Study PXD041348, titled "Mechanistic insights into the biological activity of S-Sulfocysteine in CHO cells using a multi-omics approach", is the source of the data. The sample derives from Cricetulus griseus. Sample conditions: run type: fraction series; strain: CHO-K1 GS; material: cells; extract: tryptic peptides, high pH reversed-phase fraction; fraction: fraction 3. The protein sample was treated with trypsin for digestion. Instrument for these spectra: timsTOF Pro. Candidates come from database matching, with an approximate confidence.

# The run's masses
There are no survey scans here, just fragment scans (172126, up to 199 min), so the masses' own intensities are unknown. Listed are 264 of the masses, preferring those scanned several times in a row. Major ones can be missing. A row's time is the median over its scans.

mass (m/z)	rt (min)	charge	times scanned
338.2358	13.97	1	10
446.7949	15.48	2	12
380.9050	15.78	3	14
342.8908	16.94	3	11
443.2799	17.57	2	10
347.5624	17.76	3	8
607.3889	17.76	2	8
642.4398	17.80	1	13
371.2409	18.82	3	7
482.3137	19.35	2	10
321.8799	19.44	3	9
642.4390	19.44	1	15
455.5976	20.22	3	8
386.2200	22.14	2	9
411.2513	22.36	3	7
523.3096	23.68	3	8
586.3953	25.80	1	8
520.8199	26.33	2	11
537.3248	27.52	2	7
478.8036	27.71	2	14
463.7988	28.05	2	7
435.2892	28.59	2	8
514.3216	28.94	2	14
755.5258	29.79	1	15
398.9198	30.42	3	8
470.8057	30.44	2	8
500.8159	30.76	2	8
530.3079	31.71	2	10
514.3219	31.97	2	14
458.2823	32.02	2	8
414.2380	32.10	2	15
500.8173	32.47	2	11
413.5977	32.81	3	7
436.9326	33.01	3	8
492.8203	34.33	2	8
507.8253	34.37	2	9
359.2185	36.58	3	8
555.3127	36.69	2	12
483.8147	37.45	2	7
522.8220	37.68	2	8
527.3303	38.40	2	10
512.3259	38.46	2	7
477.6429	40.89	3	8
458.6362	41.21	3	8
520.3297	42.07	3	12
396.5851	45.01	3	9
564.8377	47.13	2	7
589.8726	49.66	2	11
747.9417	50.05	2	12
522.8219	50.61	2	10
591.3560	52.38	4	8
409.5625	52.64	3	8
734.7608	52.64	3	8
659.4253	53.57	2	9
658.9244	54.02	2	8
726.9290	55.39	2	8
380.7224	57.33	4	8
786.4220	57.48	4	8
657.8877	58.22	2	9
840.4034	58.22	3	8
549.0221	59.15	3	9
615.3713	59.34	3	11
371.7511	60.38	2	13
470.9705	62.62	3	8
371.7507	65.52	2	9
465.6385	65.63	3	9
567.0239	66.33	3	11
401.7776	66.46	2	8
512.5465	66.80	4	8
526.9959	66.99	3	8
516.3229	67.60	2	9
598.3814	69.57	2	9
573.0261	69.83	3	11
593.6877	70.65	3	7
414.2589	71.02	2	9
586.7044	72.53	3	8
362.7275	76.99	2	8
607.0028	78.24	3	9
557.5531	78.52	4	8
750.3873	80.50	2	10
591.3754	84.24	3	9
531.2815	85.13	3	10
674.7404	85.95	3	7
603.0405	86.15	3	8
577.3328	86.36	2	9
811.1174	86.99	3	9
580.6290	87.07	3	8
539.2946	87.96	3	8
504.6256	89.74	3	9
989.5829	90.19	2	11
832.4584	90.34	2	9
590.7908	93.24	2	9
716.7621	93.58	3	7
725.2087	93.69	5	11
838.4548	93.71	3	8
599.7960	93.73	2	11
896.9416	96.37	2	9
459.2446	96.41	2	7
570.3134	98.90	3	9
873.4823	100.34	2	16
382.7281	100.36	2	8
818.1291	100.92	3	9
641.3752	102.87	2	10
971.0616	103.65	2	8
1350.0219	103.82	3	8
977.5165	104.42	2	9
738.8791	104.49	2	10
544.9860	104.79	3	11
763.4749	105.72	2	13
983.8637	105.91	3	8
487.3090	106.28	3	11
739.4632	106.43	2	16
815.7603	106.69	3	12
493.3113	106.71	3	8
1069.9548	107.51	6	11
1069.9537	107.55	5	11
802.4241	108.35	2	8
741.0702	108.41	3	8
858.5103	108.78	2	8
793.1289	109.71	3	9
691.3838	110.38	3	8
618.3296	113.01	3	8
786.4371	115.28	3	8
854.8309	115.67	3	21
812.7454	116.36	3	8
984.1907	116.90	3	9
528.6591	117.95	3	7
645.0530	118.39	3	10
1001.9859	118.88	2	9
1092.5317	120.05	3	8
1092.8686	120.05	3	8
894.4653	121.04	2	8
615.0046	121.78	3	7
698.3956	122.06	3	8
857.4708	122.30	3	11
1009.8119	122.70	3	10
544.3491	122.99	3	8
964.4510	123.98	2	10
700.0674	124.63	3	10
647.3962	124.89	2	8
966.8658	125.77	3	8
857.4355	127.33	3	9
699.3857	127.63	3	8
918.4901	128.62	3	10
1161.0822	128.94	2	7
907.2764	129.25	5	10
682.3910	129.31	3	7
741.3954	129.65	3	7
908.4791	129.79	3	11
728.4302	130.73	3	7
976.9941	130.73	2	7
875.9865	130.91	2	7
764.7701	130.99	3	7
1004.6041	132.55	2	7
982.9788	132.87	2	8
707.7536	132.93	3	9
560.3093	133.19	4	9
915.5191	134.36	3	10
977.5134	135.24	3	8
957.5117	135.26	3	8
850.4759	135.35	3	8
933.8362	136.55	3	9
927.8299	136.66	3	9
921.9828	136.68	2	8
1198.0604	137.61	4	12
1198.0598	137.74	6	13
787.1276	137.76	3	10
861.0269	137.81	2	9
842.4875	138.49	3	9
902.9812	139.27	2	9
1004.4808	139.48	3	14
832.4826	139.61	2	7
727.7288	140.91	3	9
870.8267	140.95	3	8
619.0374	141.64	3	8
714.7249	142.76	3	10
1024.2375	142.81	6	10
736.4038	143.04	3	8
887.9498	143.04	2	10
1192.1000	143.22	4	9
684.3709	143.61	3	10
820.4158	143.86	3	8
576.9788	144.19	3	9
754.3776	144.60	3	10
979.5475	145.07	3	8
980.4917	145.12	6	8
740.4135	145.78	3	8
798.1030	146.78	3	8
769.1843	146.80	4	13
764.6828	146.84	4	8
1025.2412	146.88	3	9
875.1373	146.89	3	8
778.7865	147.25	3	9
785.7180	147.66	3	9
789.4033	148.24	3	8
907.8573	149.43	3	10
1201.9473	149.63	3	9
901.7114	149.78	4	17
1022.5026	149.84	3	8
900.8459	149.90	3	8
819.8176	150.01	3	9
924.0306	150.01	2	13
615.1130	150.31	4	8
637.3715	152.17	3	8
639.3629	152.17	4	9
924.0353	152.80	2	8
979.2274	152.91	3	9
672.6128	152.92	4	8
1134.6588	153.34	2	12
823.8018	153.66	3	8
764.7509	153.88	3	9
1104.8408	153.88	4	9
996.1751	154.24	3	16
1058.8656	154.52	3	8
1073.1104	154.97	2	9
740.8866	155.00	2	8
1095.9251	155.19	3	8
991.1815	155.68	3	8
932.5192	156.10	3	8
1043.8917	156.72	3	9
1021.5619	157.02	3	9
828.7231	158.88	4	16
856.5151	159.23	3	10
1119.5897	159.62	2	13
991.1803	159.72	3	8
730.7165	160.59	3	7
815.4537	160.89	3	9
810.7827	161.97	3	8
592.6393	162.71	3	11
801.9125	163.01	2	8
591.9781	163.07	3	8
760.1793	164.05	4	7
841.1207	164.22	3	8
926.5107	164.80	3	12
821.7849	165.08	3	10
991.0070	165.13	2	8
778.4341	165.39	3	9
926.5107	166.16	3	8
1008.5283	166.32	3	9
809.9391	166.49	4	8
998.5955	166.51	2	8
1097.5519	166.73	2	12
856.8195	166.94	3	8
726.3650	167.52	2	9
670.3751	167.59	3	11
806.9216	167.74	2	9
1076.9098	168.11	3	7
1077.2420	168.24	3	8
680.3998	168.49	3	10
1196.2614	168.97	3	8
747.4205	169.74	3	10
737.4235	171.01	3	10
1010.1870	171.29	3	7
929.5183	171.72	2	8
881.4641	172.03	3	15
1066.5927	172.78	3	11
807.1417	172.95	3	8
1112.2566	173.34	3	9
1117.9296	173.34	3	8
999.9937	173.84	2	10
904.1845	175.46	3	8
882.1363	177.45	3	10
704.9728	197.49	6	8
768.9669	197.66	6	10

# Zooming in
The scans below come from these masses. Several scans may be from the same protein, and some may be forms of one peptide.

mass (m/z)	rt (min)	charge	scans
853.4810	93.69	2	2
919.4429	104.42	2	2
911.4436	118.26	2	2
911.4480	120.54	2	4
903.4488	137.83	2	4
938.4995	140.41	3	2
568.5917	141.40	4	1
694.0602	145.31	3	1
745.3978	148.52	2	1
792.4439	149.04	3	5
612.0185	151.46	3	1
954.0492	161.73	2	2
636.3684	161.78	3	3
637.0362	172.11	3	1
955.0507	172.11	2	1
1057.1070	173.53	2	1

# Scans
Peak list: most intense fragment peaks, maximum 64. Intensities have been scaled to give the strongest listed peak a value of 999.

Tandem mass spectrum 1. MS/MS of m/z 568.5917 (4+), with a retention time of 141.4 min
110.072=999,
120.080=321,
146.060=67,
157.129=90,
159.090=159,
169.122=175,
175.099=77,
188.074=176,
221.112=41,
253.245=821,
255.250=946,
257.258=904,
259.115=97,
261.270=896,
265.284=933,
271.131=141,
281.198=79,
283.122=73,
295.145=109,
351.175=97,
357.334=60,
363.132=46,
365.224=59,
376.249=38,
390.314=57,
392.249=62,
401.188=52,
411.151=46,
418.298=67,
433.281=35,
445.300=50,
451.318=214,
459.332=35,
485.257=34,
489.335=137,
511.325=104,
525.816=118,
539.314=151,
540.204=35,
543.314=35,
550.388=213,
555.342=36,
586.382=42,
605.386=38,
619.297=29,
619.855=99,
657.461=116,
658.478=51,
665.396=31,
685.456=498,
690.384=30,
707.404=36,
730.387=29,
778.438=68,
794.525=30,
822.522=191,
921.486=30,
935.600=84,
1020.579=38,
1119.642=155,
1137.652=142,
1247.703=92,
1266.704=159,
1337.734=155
Peptide: [+304.2071]-IAPVHIDSEAISALVK[+304.2071], probability 0.99
From: PDS5 cohesin associated factor A (Pds5a, A0A8C2LFI0)
Ion assignments: [(110.07, "imm H"), (685.46, "b4"), (451.32, "y1"), (550.39, "y2"), (822.52, "b5"), (1266.70, "b9"), (1337.73, "b10"), (1119.64, "b8-H2O"), (1137.65, "b8"), (489.34, "b2"), (525.82, "b7^2+"), (657.46, "a4"), (935.60, "b6"), (418.30, "b1"), (586.38, "b3"), (794.53, "a5")]

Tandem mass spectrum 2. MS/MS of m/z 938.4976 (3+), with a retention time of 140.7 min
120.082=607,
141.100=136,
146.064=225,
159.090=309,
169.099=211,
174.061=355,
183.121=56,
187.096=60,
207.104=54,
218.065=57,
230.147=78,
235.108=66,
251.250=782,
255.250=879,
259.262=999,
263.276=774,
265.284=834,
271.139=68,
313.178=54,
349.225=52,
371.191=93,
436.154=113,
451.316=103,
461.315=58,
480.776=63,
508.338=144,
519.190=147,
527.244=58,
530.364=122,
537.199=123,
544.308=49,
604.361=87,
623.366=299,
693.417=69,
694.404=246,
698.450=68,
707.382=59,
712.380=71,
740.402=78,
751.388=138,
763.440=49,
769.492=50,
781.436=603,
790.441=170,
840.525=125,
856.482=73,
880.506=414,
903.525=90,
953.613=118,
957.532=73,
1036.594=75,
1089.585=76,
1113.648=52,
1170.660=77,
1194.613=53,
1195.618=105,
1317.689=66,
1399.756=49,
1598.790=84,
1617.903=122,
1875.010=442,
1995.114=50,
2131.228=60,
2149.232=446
Peptide: [+42.0106]-MDFTQPK[+304.2071]PAAALC[+57.0215]GVVSADGK[+304.2071], probability 0.99
From: PDS5 cohesin associated factor A (Pds5a, A0A8C2LFI0)
Ion assignments: [(120.08, "imm F"), (781.44, "y5"), (2149.23, "y16"), (880.51, "y6"), (174.06, "b1"), (623.37, "y3"), (694.40, "y4"), (146.06, "a1"), (519.19, "b4-H2O"), (508.34, "y2"), (840.53, "int(PK[+304.2071]PAAA)"), (537.20, "b4"), (436.15, "b3"), (451.32, "y1"), (1036.59, "y8"), (698.45, "int(PK[+304.2071]PA)"), (2131.23, "y16-H2O"), (1194.61, "b7"), (769.49, "int(PK[+304.2071]PAA)")]

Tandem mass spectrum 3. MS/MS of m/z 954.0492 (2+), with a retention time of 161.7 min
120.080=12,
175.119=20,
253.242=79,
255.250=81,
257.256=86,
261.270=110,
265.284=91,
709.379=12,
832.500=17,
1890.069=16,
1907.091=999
Peptide: [+304.2071]-DLTLVNDQLLGFVR, probability 0.60; else anything else, probability 0.40
From: PDS5 cohesin associated factor A (Pds5a, A0A8C2LFI0), if the peptide is right
Ion assignments: [(1907.09, "precursor"), (175.12, "y1"), (832.50, "y7"), (120.08, "imm F")]

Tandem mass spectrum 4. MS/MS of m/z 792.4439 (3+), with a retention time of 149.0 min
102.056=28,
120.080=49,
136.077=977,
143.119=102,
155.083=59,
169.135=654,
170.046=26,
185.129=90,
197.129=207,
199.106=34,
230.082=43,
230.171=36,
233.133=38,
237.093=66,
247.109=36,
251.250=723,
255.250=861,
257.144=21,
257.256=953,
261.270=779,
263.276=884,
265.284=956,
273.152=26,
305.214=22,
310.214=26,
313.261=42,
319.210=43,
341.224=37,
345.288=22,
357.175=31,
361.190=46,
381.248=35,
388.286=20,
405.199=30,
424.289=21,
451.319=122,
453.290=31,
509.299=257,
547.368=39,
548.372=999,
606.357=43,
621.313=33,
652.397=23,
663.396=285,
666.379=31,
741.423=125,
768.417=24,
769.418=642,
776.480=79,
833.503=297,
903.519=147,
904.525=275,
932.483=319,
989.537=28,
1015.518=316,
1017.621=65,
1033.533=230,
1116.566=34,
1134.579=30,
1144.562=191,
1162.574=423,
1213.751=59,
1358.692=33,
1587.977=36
Peptide: [+304.2071]-FGPYYTEPVIAGLDPK[+304.2071], probability 0.99
From: Proteasome subunit beta (Psmb3, A0A3L7HBQ0)
Ion assignments: [(548.37, "y2"), (136.08, "imm Y"), (169.14, "int(PV-CO)"), (769.42, "b4"), (1162.57, "b7"), (932.48, "b5"), (1015.52, "b6-H2O"), (833.50, "y5"), (663.40, "y3"), (509.30, "b2"), (1033.53, "b6"), (197.13, "int(PV)"), (1144.56, "b7-H2O"), (741.42, "a4"), (451.32, "y1"), (185.13, "int(IA)"), (776.48, "y4"), (1017.62, "y7"), (155.08, "int(GP)"), (1213.75, "y9"), (120.08, "imm F"), (606.36, "b3"), (381.25, "int(PVIA)"), (1358.69, "b9"), (357.18, "int(AGLD)"), (1134.58, "a7"), (102.06, "imm E"), (310.21, "int(PVI)"), (305.21, "whole tag"), (424.29, "a1")]

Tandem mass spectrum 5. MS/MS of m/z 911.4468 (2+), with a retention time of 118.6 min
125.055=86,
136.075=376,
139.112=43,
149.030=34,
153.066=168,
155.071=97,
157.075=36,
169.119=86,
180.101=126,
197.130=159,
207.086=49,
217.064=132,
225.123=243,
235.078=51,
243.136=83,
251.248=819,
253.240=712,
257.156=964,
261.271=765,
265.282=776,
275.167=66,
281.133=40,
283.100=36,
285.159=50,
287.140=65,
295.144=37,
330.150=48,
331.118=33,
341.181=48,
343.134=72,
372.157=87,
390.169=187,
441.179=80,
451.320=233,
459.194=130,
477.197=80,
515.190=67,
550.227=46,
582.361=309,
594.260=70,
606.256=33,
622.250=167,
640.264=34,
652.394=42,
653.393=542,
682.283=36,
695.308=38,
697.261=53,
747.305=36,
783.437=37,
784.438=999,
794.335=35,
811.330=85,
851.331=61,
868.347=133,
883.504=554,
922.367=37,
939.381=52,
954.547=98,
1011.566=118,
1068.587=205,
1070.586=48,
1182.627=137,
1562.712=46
Peptide: [+42.0106]-SIM[+15.9949]SYNGGAVMAMK[+304.2071], probability 0.99
From: Proteasome subunit beta (Psmb3, A0A3L7HBQ0)
Ion assignments: [(784.44, "y4"), (883.50, "y5"), (653.39, "y3"), (136.08, "imm Y"), (582.36, "y2"), (225.12, "b2-H2O"), (451.32, "y1"), (1068.59, "y8"), (390.17, "b3"), (622.25, "b5-H2O"), (1182.63, "y9"), (868.35, "b8"), (459.19, "b4-H2O"), (1011.57, "y7"), (954.55, "y6"), (372.16, "b3-H2O"), (811.33, "b7"), (243.14, "b2"), (477.20, "b4"), (851.33, "b8-NH3"), (939.38, "b9"), (922.37, "b9-NH3"), (640.26, "b5")]

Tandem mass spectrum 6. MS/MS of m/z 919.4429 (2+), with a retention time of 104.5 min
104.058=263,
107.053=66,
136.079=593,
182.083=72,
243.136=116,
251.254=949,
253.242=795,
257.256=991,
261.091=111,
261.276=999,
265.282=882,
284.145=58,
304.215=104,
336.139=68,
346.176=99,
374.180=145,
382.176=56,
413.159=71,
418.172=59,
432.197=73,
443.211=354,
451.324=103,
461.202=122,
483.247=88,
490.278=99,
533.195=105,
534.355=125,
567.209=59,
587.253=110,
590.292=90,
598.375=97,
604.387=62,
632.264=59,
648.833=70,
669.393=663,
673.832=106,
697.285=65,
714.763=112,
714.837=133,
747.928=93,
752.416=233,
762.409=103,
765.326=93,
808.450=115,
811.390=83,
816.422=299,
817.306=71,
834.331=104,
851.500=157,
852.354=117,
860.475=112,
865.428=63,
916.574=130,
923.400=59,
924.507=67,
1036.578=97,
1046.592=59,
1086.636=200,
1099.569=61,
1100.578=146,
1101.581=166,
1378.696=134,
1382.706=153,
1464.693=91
Compared with scan 5, this peptide measures about 15.99 Da heavier. Recurring here: that scan's b2 and y1. Shifted by that mass: scan 5's y3 to 669.39.
Peptide: [+42.0106]-SIMSYNGGAVM[+15.9949]AM[+15.9949]K[+304.2071], probability 0.99
From: Proteasome subunit beta (Psmb3, A0A3L7HBQ0)
Ion assignments: [(669.39, "y3"), (816.42, "y4"), (1101.58, "y8 13C"), (851.50, "y5-CH4SO"), (1100.58, "y8"), (374.18, "b3"), (534.36, "y2-CH4SO"), (461.20, "b4"), (852.35, "b8"), (243.14, "b2"), (834.33, "b8-H2O"), (451.32, "y1"), (346.18, "a3"), (1036.58, "y8-CH4SO"), (1464.69, "y11"), (923.40, "b9")]

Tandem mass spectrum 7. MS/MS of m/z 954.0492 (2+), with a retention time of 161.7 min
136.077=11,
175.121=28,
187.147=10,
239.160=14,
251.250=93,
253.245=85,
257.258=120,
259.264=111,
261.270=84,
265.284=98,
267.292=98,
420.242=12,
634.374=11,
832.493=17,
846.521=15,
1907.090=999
Peptide: [+304.2071]-DLTLVNDQLLGFVR, probability 0.90
From: PDS5 cohesin associated factor A (Pds5a, A0A8C2LFI0)
Ion assignments: [(1907.09, "precursor"), (175.12, "y1"), (832.49, "y7"), (846.52, "b5"), (420.24, "b1"), (634.37, "b3")]

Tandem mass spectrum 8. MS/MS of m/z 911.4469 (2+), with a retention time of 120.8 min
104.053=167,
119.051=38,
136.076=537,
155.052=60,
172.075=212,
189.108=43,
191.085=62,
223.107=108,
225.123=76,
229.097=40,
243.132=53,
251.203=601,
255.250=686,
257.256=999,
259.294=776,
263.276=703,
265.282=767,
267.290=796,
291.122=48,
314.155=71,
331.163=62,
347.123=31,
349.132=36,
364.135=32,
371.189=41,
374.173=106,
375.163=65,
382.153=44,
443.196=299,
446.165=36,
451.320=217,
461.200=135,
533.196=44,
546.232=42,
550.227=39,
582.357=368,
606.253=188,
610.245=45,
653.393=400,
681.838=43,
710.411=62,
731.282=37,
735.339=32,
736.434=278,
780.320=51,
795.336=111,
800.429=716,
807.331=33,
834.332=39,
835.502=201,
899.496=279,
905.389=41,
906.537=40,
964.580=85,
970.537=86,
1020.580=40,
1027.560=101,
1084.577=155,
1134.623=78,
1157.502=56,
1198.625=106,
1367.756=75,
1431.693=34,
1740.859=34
The same precursor as scan 5, but 2 min later. A modification may sit on another residue here, which would move the fragments between the two sites. Shared peaks include that scan's b2, y1, y2 and y3.
Peptide: [+42.0106]-SIMSYNGGAVM[+15.9949]AMK[+304.2071], probability 0.99
From: Proteasome subunit beta (Psmb3, A0A3L7HBQ0)
Ion assignments: [(800.43, "y4"), (136.08, "imm Y"), (653.39, "y3"), (582.36, "y2"), (443.20, "b4-H2O"), (899.50, "y5"), (736.43, "y4-CH4SO"), (451.32, "y1"), (835.50, "y5-CH4SO"), (606.25, "b5-H2O"), (104.05, "imm M"), (1084.58, "y8"), (461.20, "b4"), (795.34, "b7"), (374.17, "b3"), (1198.63, "y9"), (1027.56, "y7"), (970.54, "y6"), (1134.62, "y9-CH4SO"), (225.12, "b2-H2O"), (243.13, "b2"), (905.39, "b9-H2O"), (1020.58, "y8-CH4SO"), (906.54, "y6-CH4SO"), (834.33, "b8-H2O"), (1431.69, "y11-NH3")]

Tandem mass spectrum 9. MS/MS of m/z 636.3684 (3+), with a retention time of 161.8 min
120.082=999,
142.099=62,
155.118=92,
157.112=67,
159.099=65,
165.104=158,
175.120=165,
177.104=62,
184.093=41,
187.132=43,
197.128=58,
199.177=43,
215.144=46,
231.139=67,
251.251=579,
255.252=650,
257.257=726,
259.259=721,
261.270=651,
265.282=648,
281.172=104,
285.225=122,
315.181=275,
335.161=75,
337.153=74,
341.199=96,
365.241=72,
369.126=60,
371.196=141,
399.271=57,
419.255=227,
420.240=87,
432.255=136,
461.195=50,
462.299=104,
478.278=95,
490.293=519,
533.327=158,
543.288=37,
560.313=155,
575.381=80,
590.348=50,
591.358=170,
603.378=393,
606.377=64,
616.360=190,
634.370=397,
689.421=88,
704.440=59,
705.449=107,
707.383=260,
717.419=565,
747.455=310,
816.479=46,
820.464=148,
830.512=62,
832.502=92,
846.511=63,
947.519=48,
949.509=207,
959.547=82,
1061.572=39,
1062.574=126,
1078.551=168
Same neutral mass as scan 7, in a different charge state and at about the same time. Shared peaks include scan 7's b1, b3, b5, y1 and y7.
Peptide: [+304.2071]-DLTLVNDQLLGFVR, probability 0.99
From: PDS5 cohesin associated factor A (Pds5a, A0A8C2LFI0)
Ion assignments: [(120.08, "imm F"), (634.37, "b3"), (747.46, "b4"), (616.36, "b3-H2O"), (591.36, "y5"), (175.12, "y1"), (533.33, "b2"), (478.28, "y4"), (832.50, "y7"), (420.24, "b1"), (606.38, "a3"), (846.51, "b5"), (704.44, "y6"), (947.52, "y8"), (1061.57, "y9")]
Further peaks fit a co-eluting peptide: [+304.2071]-NAINIEELFQGISR (3+, m/z 636.69): y4 432.26, b2 490.29, y5 560.31, b3 603.38, y6 707.38, b4 717.42, y7 820.46, y8 949.51, b6 959.55, y9 1078.55

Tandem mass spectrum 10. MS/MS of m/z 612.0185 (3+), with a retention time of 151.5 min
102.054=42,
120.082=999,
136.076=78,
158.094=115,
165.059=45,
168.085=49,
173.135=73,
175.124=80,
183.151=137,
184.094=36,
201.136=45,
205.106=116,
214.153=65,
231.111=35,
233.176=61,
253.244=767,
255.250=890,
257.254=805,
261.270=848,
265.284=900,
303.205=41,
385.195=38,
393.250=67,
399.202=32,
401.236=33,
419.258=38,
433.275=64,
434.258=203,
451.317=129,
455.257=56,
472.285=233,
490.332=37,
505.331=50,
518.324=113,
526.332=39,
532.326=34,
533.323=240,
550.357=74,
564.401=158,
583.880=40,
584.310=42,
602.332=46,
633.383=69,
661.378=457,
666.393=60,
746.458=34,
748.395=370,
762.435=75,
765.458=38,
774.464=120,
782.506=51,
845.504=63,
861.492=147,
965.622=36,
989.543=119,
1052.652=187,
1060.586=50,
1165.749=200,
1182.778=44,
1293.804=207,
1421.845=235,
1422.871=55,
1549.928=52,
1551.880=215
Peptide: [+304.2071]-EVQLAQIFEPLSR, probability 0.99
From: PDS5 cohesin associated factor A (Pds5a, A0A8C2LFI0)
Ion assignments: [(120.08, "imm F"), (661.38, "b3"), (748.40, "y6"), (533.32, "b2"), (472.29, "y4"), (434.26, "b1"), (861.49, "y7"), (774.46, "b4"), (989.54, "y8"), (158.09, "y1-NH3"), (633.38, "a3"), (845.50, "b5"), (455.26, "y4-NH3"), (1060.59, "y9"), (505.33, "a2"), (584.31, "y5-NH3"), (102.05, "imm E")]
Further peaks fit a co-eluting peptide: [+304.2071]-K[+304.2071]VESLQEEIAFLK[+304.2071] (4+, m/z 612.37): y1 451.32, y2 564.40, y4 782.51, b3 965.62, b4 1052.65, b6 1293.80, b8 1551.88

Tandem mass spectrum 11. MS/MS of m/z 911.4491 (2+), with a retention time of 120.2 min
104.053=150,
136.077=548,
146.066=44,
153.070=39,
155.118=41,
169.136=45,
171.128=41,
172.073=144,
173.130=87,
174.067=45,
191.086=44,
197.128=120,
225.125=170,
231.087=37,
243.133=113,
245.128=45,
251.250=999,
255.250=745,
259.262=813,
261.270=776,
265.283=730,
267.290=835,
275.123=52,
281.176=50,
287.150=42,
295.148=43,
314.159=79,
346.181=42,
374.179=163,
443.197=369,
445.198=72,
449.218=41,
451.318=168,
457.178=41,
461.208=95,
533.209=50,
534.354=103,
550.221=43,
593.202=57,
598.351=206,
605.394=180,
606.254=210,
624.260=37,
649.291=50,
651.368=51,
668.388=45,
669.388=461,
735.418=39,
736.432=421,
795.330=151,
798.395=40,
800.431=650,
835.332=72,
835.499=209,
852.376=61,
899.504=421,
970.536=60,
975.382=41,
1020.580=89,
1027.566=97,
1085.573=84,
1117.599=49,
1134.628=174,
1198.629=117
The same precursor as scan 8. A modification may sit on another residue here, which would move the fragments between the two sites. Shared peaks include that scan's b4, b7, y1, y4, y5, y6, y7 and y9.
Peptide: [+42.0106]-SIMSYNGGAVMAM[+15.9949]K[+304.2071], probability 0.99
From: Proteasome subunit beta (Psmb3, A0A3L7HBQ0)
Ion assignments: [(800.43, "y4"), (136.08, "imm Y"), (669.39, "y3"), (736.43, "y4-CH4SO"), (899.50, "y5"), (443.20, "b4-H2O"), (606.25, "b5-H2O"), (835.50, "y5-CH4SO"), (598.35, "y2"), (605.39, "y3-CH4SO"), (1134.63, "y9-CH4SO"), (225.13, "b2-H2O"), (451.32, "y1"), (374.18, "b3"), (795.33, "b7"), (104.05, "imm M"), (1198.63, "y9"), (243.13, "b2"), (534.35, "y2-CH4SO"), (1027.57, "y7"), (461.21, "b4"), (1020.58, "y8-CH4SO"), (835.33, "b8-NH3"), (970.54, "y6"), (346.18, "a3"), (624.26, "b5")]

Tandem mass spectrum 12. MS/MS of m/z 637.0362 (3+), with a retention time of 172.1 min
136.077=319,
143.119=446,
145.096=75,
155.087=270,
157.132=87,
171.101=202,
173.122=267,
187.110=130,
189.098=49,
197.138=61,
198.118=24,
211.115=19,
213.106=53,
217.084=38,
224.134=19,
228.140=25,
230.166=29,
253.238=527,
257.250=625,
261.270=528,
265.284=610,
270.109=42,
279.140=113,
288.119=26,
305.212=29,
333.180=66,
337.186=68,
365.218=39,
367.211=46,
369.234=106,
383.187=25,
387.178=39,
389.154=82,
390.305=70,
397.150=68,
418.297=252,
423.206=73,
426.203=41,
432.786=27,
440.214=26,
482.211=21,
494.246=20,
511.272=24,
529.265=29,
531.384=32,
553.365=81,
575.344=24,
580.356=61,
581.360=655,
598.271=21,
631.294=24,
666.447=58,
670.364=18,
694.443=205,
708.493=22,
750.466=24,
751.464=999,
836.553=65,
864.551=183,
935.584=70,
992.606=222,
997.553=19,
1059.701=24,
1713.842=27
Peptide: [+304.2071]-LYIGLAGLATDVQTVA, probability 0.85; else anything else, probability 0.15
From: Proteasome subunit beta (Psmb3, A0A3L7HBQ0)
Ion assignments: [(751.46, "b4"), (581.36, "b2"), (136.08, "imm Y"), (418.30, "b1"), (992.61, "b7"), (694.44, "b3"), (864.55, "b5"), (553.37, "a2"), (935.58, "b6"), (390.31, "a1"), (836.55, "a5"), (666.45, "a3"), (270.11, "int(ATD-H2O)"), (305.21, "whole tag"), (288.12, "int(ATD)")]

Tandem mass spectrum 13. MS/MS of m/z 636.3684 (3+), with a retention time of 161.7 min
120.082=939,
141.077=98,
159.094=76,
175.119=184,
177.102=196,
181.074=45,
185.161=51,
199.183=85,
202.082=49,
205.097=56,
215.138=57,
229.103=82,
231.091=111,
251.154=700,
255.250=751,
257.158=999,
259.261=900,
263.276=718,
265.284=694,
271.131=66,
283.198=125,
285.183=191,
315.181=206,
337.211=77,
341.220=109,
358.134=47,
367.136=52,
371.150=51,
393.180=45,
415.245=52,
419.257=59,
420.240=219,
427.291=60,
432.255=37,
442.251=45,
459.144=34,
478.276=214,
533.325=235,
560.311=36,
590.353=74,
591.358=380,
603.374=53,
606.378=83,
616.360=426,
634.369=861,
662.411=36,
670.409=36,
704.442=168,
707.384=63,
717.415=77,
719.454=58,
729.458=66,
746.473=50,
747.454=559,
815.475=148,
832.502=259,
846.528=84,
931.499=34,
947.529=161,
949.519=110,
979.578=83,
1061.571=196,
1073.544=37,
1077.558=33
Same precursor as scan 9 and at about the same time. The peaks in common include that scan's b5, y1, y4, y5, y6, y7, y8 and y9.
Peptide: [+304.2071]-DLTLVNDQLLGFVR, probability 0.99
From: PDS5 cohesin associated factor A (Pds5a, A0A8C2LFI0)
Ion assignments: [(257.16, "y2-NH3"), (120.08, "imm F"), (634.37, "b3"), (747.45, "b4"), (616.36, "b3-H2O"), (591.36, "y5"), (832.50, "y7"), (533.33, "b2"), (420.24, "b1"), (478.28, "y4"), (177.10, "int(GF-CO)"), (1061.57, "y9"), (175.12, "y1"), (704.44, "y6"), (947.53, "y8"), (815.48, "y7-NH3"), (846.53, "b5"), (606.38, "a3"), (427.29, "int(LTLV)"), (215.14, "int(LT)"), (205.10, "int(GF)"), (358.13, "int(NDQ)")]
Further peaks fit a co-eluting peptide: [+304.2071]-NAINIEELFQGISR (3+, m/z 636.69): y4 432.26, y5 560.31, b3 603.37, y6 707.38, b4 717.42

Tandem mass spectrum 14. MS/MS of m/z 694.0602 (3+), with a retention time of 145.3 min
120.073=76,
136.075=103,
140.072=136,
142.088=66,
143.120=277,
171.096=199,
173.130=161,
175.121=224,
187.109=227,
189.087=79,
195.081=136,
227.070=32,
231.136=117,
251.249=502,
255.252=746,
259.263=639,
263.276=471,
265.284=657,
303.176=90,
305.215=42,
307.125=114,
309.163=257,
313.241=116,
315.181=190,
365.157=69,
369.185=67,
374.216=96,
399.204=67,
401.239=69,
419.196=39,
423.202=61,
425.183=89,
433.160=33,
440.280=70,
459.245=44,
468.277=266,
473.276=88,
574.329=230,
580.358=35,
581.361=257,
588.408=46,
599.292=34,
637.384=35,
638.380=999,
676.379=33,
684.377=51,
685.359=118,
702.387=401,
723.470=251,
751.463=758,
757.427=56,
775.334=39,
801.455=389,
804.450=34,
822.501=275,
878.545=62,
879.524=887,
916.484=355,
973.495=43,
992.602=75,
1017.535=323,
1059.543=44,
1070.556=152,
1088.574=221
Peptide: [+304.2071]-YIGLAGLATDVQTVAQR, probability 0.99
From: Proteasome subunit beta (Psmb3, A0A3L7HBQ0)
Ion assignments: [(638.38, "b3"), (879.52, "b6"), (751.46, "b4"), (702.39, "y6"), (801.46, "y7"), (916.48, "y8"), (1017.54, "y9"), (822.50, "b5"), (468.28, "b1"), (581.36, "b2"), (723.47, "a4"), (574.33, "y5"), (175.12, "y1"), (1088.57, "y10"), (1070.56, "y10-H2O"), (685.36, "y6-NH3"), (136.08, "imm Y"), (374.22, "y3"), (303.18, "y2"), (473.28, "y4"), (992.60, "b7"), (440.28, "a1"), (684.38, "y6-H2O"), (305.22, "whole tag")]

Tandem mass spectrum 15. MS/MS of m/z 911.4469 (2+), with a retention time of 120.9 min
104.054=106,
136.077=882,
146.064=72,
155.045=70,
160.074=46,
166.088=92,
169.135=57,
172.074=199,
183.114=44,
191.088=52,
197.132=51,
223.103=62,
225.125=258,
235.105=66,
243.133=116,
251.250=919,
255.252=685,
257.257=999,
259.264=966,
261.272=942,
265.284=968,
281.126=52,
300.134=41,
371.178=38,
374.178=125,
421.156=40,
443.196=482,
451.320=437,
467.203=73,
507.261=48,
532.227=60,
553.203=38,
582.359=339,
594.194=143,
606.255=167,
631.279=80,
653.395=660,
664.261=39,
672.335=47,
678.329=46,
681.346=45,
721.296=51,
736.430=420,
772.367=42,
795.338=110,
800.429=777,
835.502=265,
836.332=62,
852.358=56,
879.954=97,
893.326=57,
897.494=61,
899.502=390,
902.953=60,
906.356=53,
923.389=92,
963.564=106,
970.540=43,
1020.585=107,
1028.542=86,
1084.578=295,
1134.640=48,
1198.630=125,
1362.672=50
Same precursor as scan 8 and at about the same time. Recurring here: that scan's y1, y2, y3, y4, y5, y6, y8 and y9.
Peptide: [+42.0106]-SIMSYNGGAVM[+15.9949]AMK[+304.2071], probability 0.99
From: Proteasome subunit beta (Psmb3, A0A3L7HBQ0)
Ion assignments: [(136.08, "imm Y"), (800.43, "y4"), (653.40, "y3"), (443.20, "b4-H2O"), (451.32, "y1"), (736.43, "y4-CH4SO"), (899.50, "y5"), (582.36, "y2"), (1084.58, "y8"), (835.50, "y5-CH4SO"), (225.13, "b2-H2O"), (606.26, "b5-H2O"), (374.18, "b3"), (1198.63, "y9"), (243.13, "b2"), (795.34, "b7"), (1020.59, "y8-CH4SO"), (963.56, "y7-CH4SO"), (104.05, "imm M"), (923.39, "b9"), (852.36, "b8"), (906.36, "b9-NH3"), (721.30, "b6-NH3"), (681.35, "y10^2+"), (970.54, "y6")]

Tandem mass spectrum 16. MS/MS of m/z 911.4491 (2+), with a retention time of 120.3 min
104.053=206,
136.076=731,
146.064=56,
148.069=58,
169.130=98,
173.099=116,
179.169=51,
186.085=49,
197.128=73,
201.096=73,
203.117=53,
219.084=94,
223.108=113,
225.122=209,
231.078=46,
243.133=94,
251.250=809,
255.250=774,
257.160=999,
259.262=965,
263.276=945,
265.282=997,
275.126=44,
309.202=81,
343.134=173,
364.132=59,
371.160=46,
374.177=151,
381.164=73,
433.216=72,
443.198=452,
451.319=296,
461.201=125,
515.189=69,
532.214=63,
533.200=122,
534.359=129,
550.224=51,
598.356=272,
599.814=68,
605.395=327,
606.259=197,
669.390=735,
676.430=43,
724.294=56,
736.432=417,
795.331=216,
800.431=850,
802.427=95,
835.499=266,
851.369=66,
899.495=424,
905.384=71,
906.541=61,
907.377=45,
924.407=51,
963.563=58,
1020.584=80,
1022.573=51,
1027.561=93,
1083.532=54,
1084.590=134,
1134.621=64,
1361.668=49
Same precursor as scan 11 and at about the same time. The peaks in common include that scan's b4, b7, y1, y2, y3, y4, y5 and y7.
Peptide: [+42.0106]-SIMSYNGGAVMAM[+15.9949]K[+304.2071], probability 0.99
From: Proteasome subunit beta (Psmb3, A0A3L7HBQ0)
Ion assignments: [(800.43, "y4"), (669.39, "y3"), (136.08, "imm Y"), (443.20, "b4-H2O"), (899.50, "y5"), (736.43, "y4-CH4SO"), (605.40, "y3-CH4SO"), (451.32, "y1"), (598.36, "y2"), (835.50, "y5-CH4SO"), (795.33, "b7"), (225.12, "b2-H2O"), (104.05, "imm M"), (606.26, "b5-H2O"), (374.18, "b3"), (1084.59, "y8"), (534.36, "y2-CH4SO"), (461.20, "b4"), (243.13, "b2"), (1027.56, "y7"), (1020.58, "y8-CH4SO"), (905.38, "b9-H2O"), (599.81, "y9^2+"), (1134.62, "y9-CH4SO"), (906.54, "y6-CH4SO"), (963.56, "y7-CH4SO"), (1361.67, "y10"), (186.09, "int(GGA)")]

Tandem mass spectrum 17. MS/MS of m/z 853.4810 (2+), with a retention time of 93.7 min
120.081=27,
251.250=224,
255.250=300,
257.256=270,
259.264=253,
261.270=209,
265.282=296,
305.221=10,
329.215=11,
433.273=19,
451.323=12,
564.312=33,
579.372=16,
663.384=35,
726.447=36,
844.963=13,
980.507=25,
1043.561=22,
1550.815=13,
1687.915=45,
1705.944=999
Peptide: [+304.2071]-QMVTTDFQK[+304.2071], probability 0.90
From: Proteasome subunit beta (Psmb3, A0A3L7HBQ0)
Ion assignments: [(1705.94, "precursor"), (726.45, "y3"), (663.38, "b3"), (564.31, "b2"), (120.08, "imm F"), (980.51, "b6"), (1043.56, "y6"), (433.27, "b1"), (579.37, "y2"), (844.96, "precursor-NH3^2+"), (451.32, "y1")]

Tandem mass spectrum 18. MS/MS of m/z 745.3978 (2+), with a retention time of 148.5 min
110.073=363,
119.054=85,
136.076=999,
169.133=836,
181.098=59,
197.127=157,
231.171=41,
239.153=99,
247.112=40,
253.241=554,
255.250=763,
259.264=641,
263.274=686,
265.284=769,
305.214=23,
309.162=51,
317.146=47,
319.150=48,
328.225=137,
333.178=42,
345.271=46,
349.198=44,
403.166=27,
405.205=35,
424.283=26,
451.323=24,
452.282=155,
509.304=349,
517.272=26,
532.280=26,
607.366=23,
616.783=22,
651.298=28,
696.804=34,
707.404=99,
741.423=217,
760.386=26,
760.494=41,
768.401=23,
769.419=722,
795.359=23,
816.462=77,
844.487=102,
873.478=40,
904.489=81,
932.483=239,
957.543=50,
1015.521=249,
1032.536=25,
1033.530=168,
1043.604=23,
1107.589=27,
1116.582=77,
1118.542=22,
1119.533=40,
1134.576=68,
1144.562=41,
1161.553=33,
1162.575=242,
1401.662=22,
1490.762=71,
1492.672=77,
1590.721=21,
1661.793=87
Against scan 4, the neutral mass is about 885.53 Da lighter. The peaks in common include that scan's b2, b4, b5, b6 and b7. Shifted by that mass: scan 4's y9 to 328.23 (y3 here).
Peptide: [+304.2071]-FGPYYTEPVI, probability 0.99
From: Proteasome subunit beta (Psmb3, A0A3L7HBQ0)
Ion assignments: [(136.08, "imm Y"), (769.42, "b4"), (509.30, "b2"), (1015.52, "b6-H2O"), (1162.58, "b7"), (932.48, "b5"), (741.42, "a4"), (1033.53, "b6"), (452.28, "b1"), (328.23, "y3"), (904.49, "a5"), (1134.58, "a7"), (1144.56, "b7-H2O"), (231.17, "y2"), (424.28, "a1"), (305.21, "whole tag")]

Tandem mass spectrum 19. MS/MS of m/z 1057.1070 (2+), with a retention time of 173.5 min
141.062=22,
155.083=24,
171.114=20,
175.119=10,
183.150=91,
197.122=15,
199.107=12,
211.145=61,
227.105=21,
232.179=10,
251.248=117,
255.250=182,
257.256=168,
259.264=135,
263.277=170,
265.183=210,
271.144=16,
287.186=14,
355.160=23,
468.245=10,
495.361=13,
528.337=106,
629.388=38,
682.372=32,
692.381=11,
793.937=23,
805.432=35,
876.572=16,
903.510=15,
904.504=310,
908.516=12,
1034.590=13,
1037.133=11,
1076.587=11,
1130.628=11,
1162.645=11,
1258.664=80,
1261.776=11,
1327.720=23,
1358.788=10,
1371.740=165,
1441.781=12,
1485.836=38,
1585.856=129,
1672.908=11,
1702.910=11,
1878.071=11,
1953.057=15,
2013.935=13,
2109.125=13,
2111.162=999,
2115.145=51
Peptide: [+304.2071]-SLNADVPEQLITPLVSL, probability 0.85; else anything else, probability 0.15
From: PDS5 cohesin associated factor A (Pds5a, A0A8C2LFI0)
Ion assignments: [(904.50, "b6"), (1371.74, "b10"), (1585.86, "b12"), (528.34, "y5"), (1258.66, "b9"), (629.39, "y6"), (805.43, "b5"), (682.37, "int(PEQLIT)"), (355.16, "int(PEQ)"), (1878.07, "b15-NH3"), (468.25, "int(PEQL)")]

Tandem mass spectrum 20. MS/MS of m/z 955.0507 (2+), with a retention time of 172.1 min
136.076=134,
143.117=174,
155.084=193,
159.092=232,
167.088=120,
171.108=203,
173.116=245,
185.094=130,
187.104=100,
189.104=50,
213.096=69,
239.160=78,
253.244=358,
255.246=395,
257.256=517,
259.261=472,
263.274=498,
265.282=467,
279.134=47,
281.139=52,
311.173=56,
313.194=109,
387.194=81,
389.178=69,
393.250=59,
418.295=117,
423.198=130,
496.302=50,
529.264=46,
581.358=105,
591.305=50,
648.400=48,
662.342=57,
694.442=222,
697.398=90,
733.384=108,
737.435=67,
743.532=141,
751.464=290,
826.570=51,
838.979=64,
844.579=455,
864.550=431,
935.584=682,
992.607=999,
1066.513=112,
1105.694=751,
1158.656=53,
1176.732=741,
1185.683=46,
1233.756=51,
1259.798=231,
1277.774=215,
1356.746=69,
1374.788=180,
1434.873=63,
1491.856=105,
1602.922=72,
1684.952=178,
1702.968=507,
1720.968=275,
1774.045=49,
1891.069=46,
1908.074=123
Same neutral mass as scan 12, at another charge and at about the same time. Recurring here: that scan's b1, b2, b3, b4, b5, b6 and b7.
Peptide: [+304.2071]-LYIGLAGLATDVQTVA, probability 0.99
From: Proteasome subunit beta (Psmb3, A0A3L7HBQ0)
Ion assignments: [(992.61, "b7"), (1105.69, "b8"), (1176.73, "b9"), (935.58, "b6"), (1702.97, "b14-H2O"), (864.55, "b5"), (751.46, "b4"), (1720.97, "b14"), (694.44, "b3"), (1277.77, "b10"), (1374.79, "b11-H2O"), (136.08, "imm Y"), (418.30, "b1"), (1491.86, "b12"), (581.36, "b2"), (1602.92, "b13-NH3")]

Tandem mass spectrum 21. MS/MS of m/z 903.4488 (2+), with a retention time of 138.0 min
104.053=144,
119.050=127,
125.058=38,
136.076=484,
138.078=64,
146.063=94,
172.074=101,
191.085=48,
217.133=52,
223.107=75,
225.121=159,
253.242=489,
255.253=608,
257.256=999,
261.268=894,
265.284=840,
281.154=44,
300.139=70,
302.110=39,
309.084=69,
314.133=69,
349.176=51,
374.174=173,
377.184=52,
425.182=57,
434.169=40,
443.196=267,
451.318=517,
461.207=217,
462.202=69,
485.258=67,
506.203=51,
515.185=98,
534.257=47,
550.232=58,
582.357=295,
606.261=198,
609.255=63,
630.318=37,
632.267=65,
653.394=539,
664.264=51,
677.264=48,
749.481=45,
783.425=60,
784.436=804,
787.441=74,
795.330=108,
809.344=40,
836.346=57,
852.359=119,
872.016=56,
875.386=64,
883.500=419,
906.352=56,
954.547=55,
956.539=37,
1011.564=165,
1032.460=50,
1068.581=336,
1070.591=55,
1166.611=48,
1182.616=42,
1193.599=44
Compared with scan 5, this peptide measures about 16.00 Da lighter. Recurring here: that scan's y2, y3, y4, y5, y6, y7, y8 and y9. Shifted by that mass: that scan's b3 to 374.17, b4 to 461.21, b7 to 795.33, b8 to 852.36.
Peptide: [+42.0106]-SIMSYNGGAVMAMK[+304.2071], probability 0.99
From: Proteasome subunit beta (Psmb3, A0A3L7HBQ0)
Ion assignments: [(784.44, "y4"), (653.39, "y3"), (451.32, "y1"), (136.08, "imm Y"), (883.50, "y5"), (1068.58, "y8"), (582.36, "y2"), (443.20, "b4-H2O"), (461.21, "b4"), (606.26, "b5-H2O"), (374.17, "b3"), (1011.56, "y7"), (225.12, "b2-H2O"), (104.05, "imm M"), (852.36, "b8"), (795.33, "b7"), (906.35, "b9-NH3"), (954.55, "y6"), (1182.62, "y9")]

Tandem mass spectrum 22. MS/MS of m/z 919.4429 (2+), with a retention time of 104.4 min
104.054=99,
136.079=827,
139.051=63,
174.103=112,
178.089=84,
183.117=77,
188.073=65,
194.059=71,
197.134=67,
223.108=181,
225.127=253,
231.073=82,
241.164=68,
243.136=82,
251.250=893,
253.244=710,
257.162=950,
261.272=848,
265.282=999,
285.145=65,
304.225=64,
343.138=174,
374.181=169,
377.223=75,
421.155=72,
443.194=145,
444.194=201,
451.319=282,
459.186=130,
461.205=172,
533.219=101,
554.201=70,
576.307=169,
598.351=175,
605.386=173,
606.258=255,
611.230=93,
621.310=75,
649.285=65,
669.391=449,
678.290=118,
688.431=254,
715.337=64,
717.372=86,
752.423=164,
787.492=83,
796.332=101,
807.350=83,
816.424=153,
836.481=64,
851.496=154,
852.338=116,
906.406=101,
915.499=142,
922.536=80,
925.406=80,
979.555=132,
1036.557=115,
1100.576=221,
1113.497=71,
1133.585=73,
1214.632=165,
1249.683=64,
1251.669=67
The same precursor as scan 6 and at about the same time. Recurring here: that scan's b2, b3, b4, y1, y3, y4 and y8.
Peptide: [+42.0106]-SIMSYNGGAVM[+15.9949]AM[+15.9949]K[+304.2071], probability 0.99
From: Proteasome subunit beta (Psmb3, A0A3L7HBQ0)
Ion assignments: [(669.39, "y3"), (451.32, "y1"), (606.26, "b5-H2O"), (225.13, "b2-H2O"), (1100.58, "y8"), (598.35, "y2"), (461.21, "b4"), (374.18, "b3"), (1214.63, "y9"), (851.50, "y5-CH4SO"), (816.42, "y4"), (443.19, "b4-H2O"), (915.50, "y5"), (979.56, "y7-CH4SO"), (104.05, "imm M"), (243.14, "b2"), (922.54, "y6-CH4SO")]

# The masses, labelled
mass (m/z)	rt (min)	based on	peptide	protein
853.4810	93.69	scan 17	[+304.2071]-QMVTTDFQK[+304.2071]	Psmb3
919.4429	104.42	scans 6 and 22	[+42.0106]-SIMSYNGGAVM[+15.9949]AM[+15.9949]K[+304.2071]	Psmb3
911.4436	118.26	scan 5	[+42.0106]-SIM[+15.9949]SYNGGAVMAMK[+304.2071]	Psmb3
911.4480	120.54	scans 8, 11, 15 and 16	[+42.0106]-SIMSYNGGAVM[+15.9949]AMK[+304.2071]	Psmb3
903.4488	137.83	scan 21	[+42.0106]-SIMSYNGGAVMAMK[+304.2071]	Psmb3
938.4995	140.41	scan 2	[+42.0106]-MDFTQPK[+304.2071]PAAALC[+57.0215]GVVSADGK[+304.2071]	Pds5a
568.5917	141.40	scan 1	[+304.2071]-IAPVHIDSEAISALVK[+304.2071]	Pds5a
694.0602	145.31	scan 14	[+304.2071]-YIGLAGLATDVQTVAQR	Psmb3
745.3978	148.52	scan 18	[+304.2071]-FGPYYTEPVI	Psmb3
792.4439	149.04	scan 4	[+304.2071]-FGPYYTEPVIAGLDPK[+304.2071]	Psmb3
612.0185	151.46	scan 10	[+304.2071]-EVQLAQIFEPLSR	Pds5a
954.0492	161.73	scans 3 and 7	[+304.2071]-DLTLVNDQLLGFVR	Pds5a
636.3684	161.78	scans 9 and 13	[+304.2071]-DLTLVNDQLLGFVR	Pds5a
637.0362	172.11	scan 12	[+304.2071]-LYIGLAGLATDVQTVA	Psmb3
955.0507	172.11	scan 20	[+304.2071]-LYIGLAGLATDVQTVA	Psmb3
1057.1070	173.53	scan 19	[+304.2071]-SLNADVPEQLITPLVSL	Pds5a

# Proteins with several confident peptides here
- Scans 1, 2, 7, 9, 10, 13 and 19: 5 peptides of PDS5 cohesin associated factor A (Pds5a, A0A8C2LFI0). These scans cover residues 1-21, 390-403, 617-632 and 750-779 of its 1336 residues. Scan 3 may belong here too.
- Scans 4, 5, 6, 8, 11, 12, 14, 15, 16, 17, 18, 20, 21 and 22: 6 peptides of Proteasome subunit beta (Psmb3, A0A3L7HBQ0). These scans cover residues 2-15, 33-41, 49-66 and 100-115 of its 205 residues.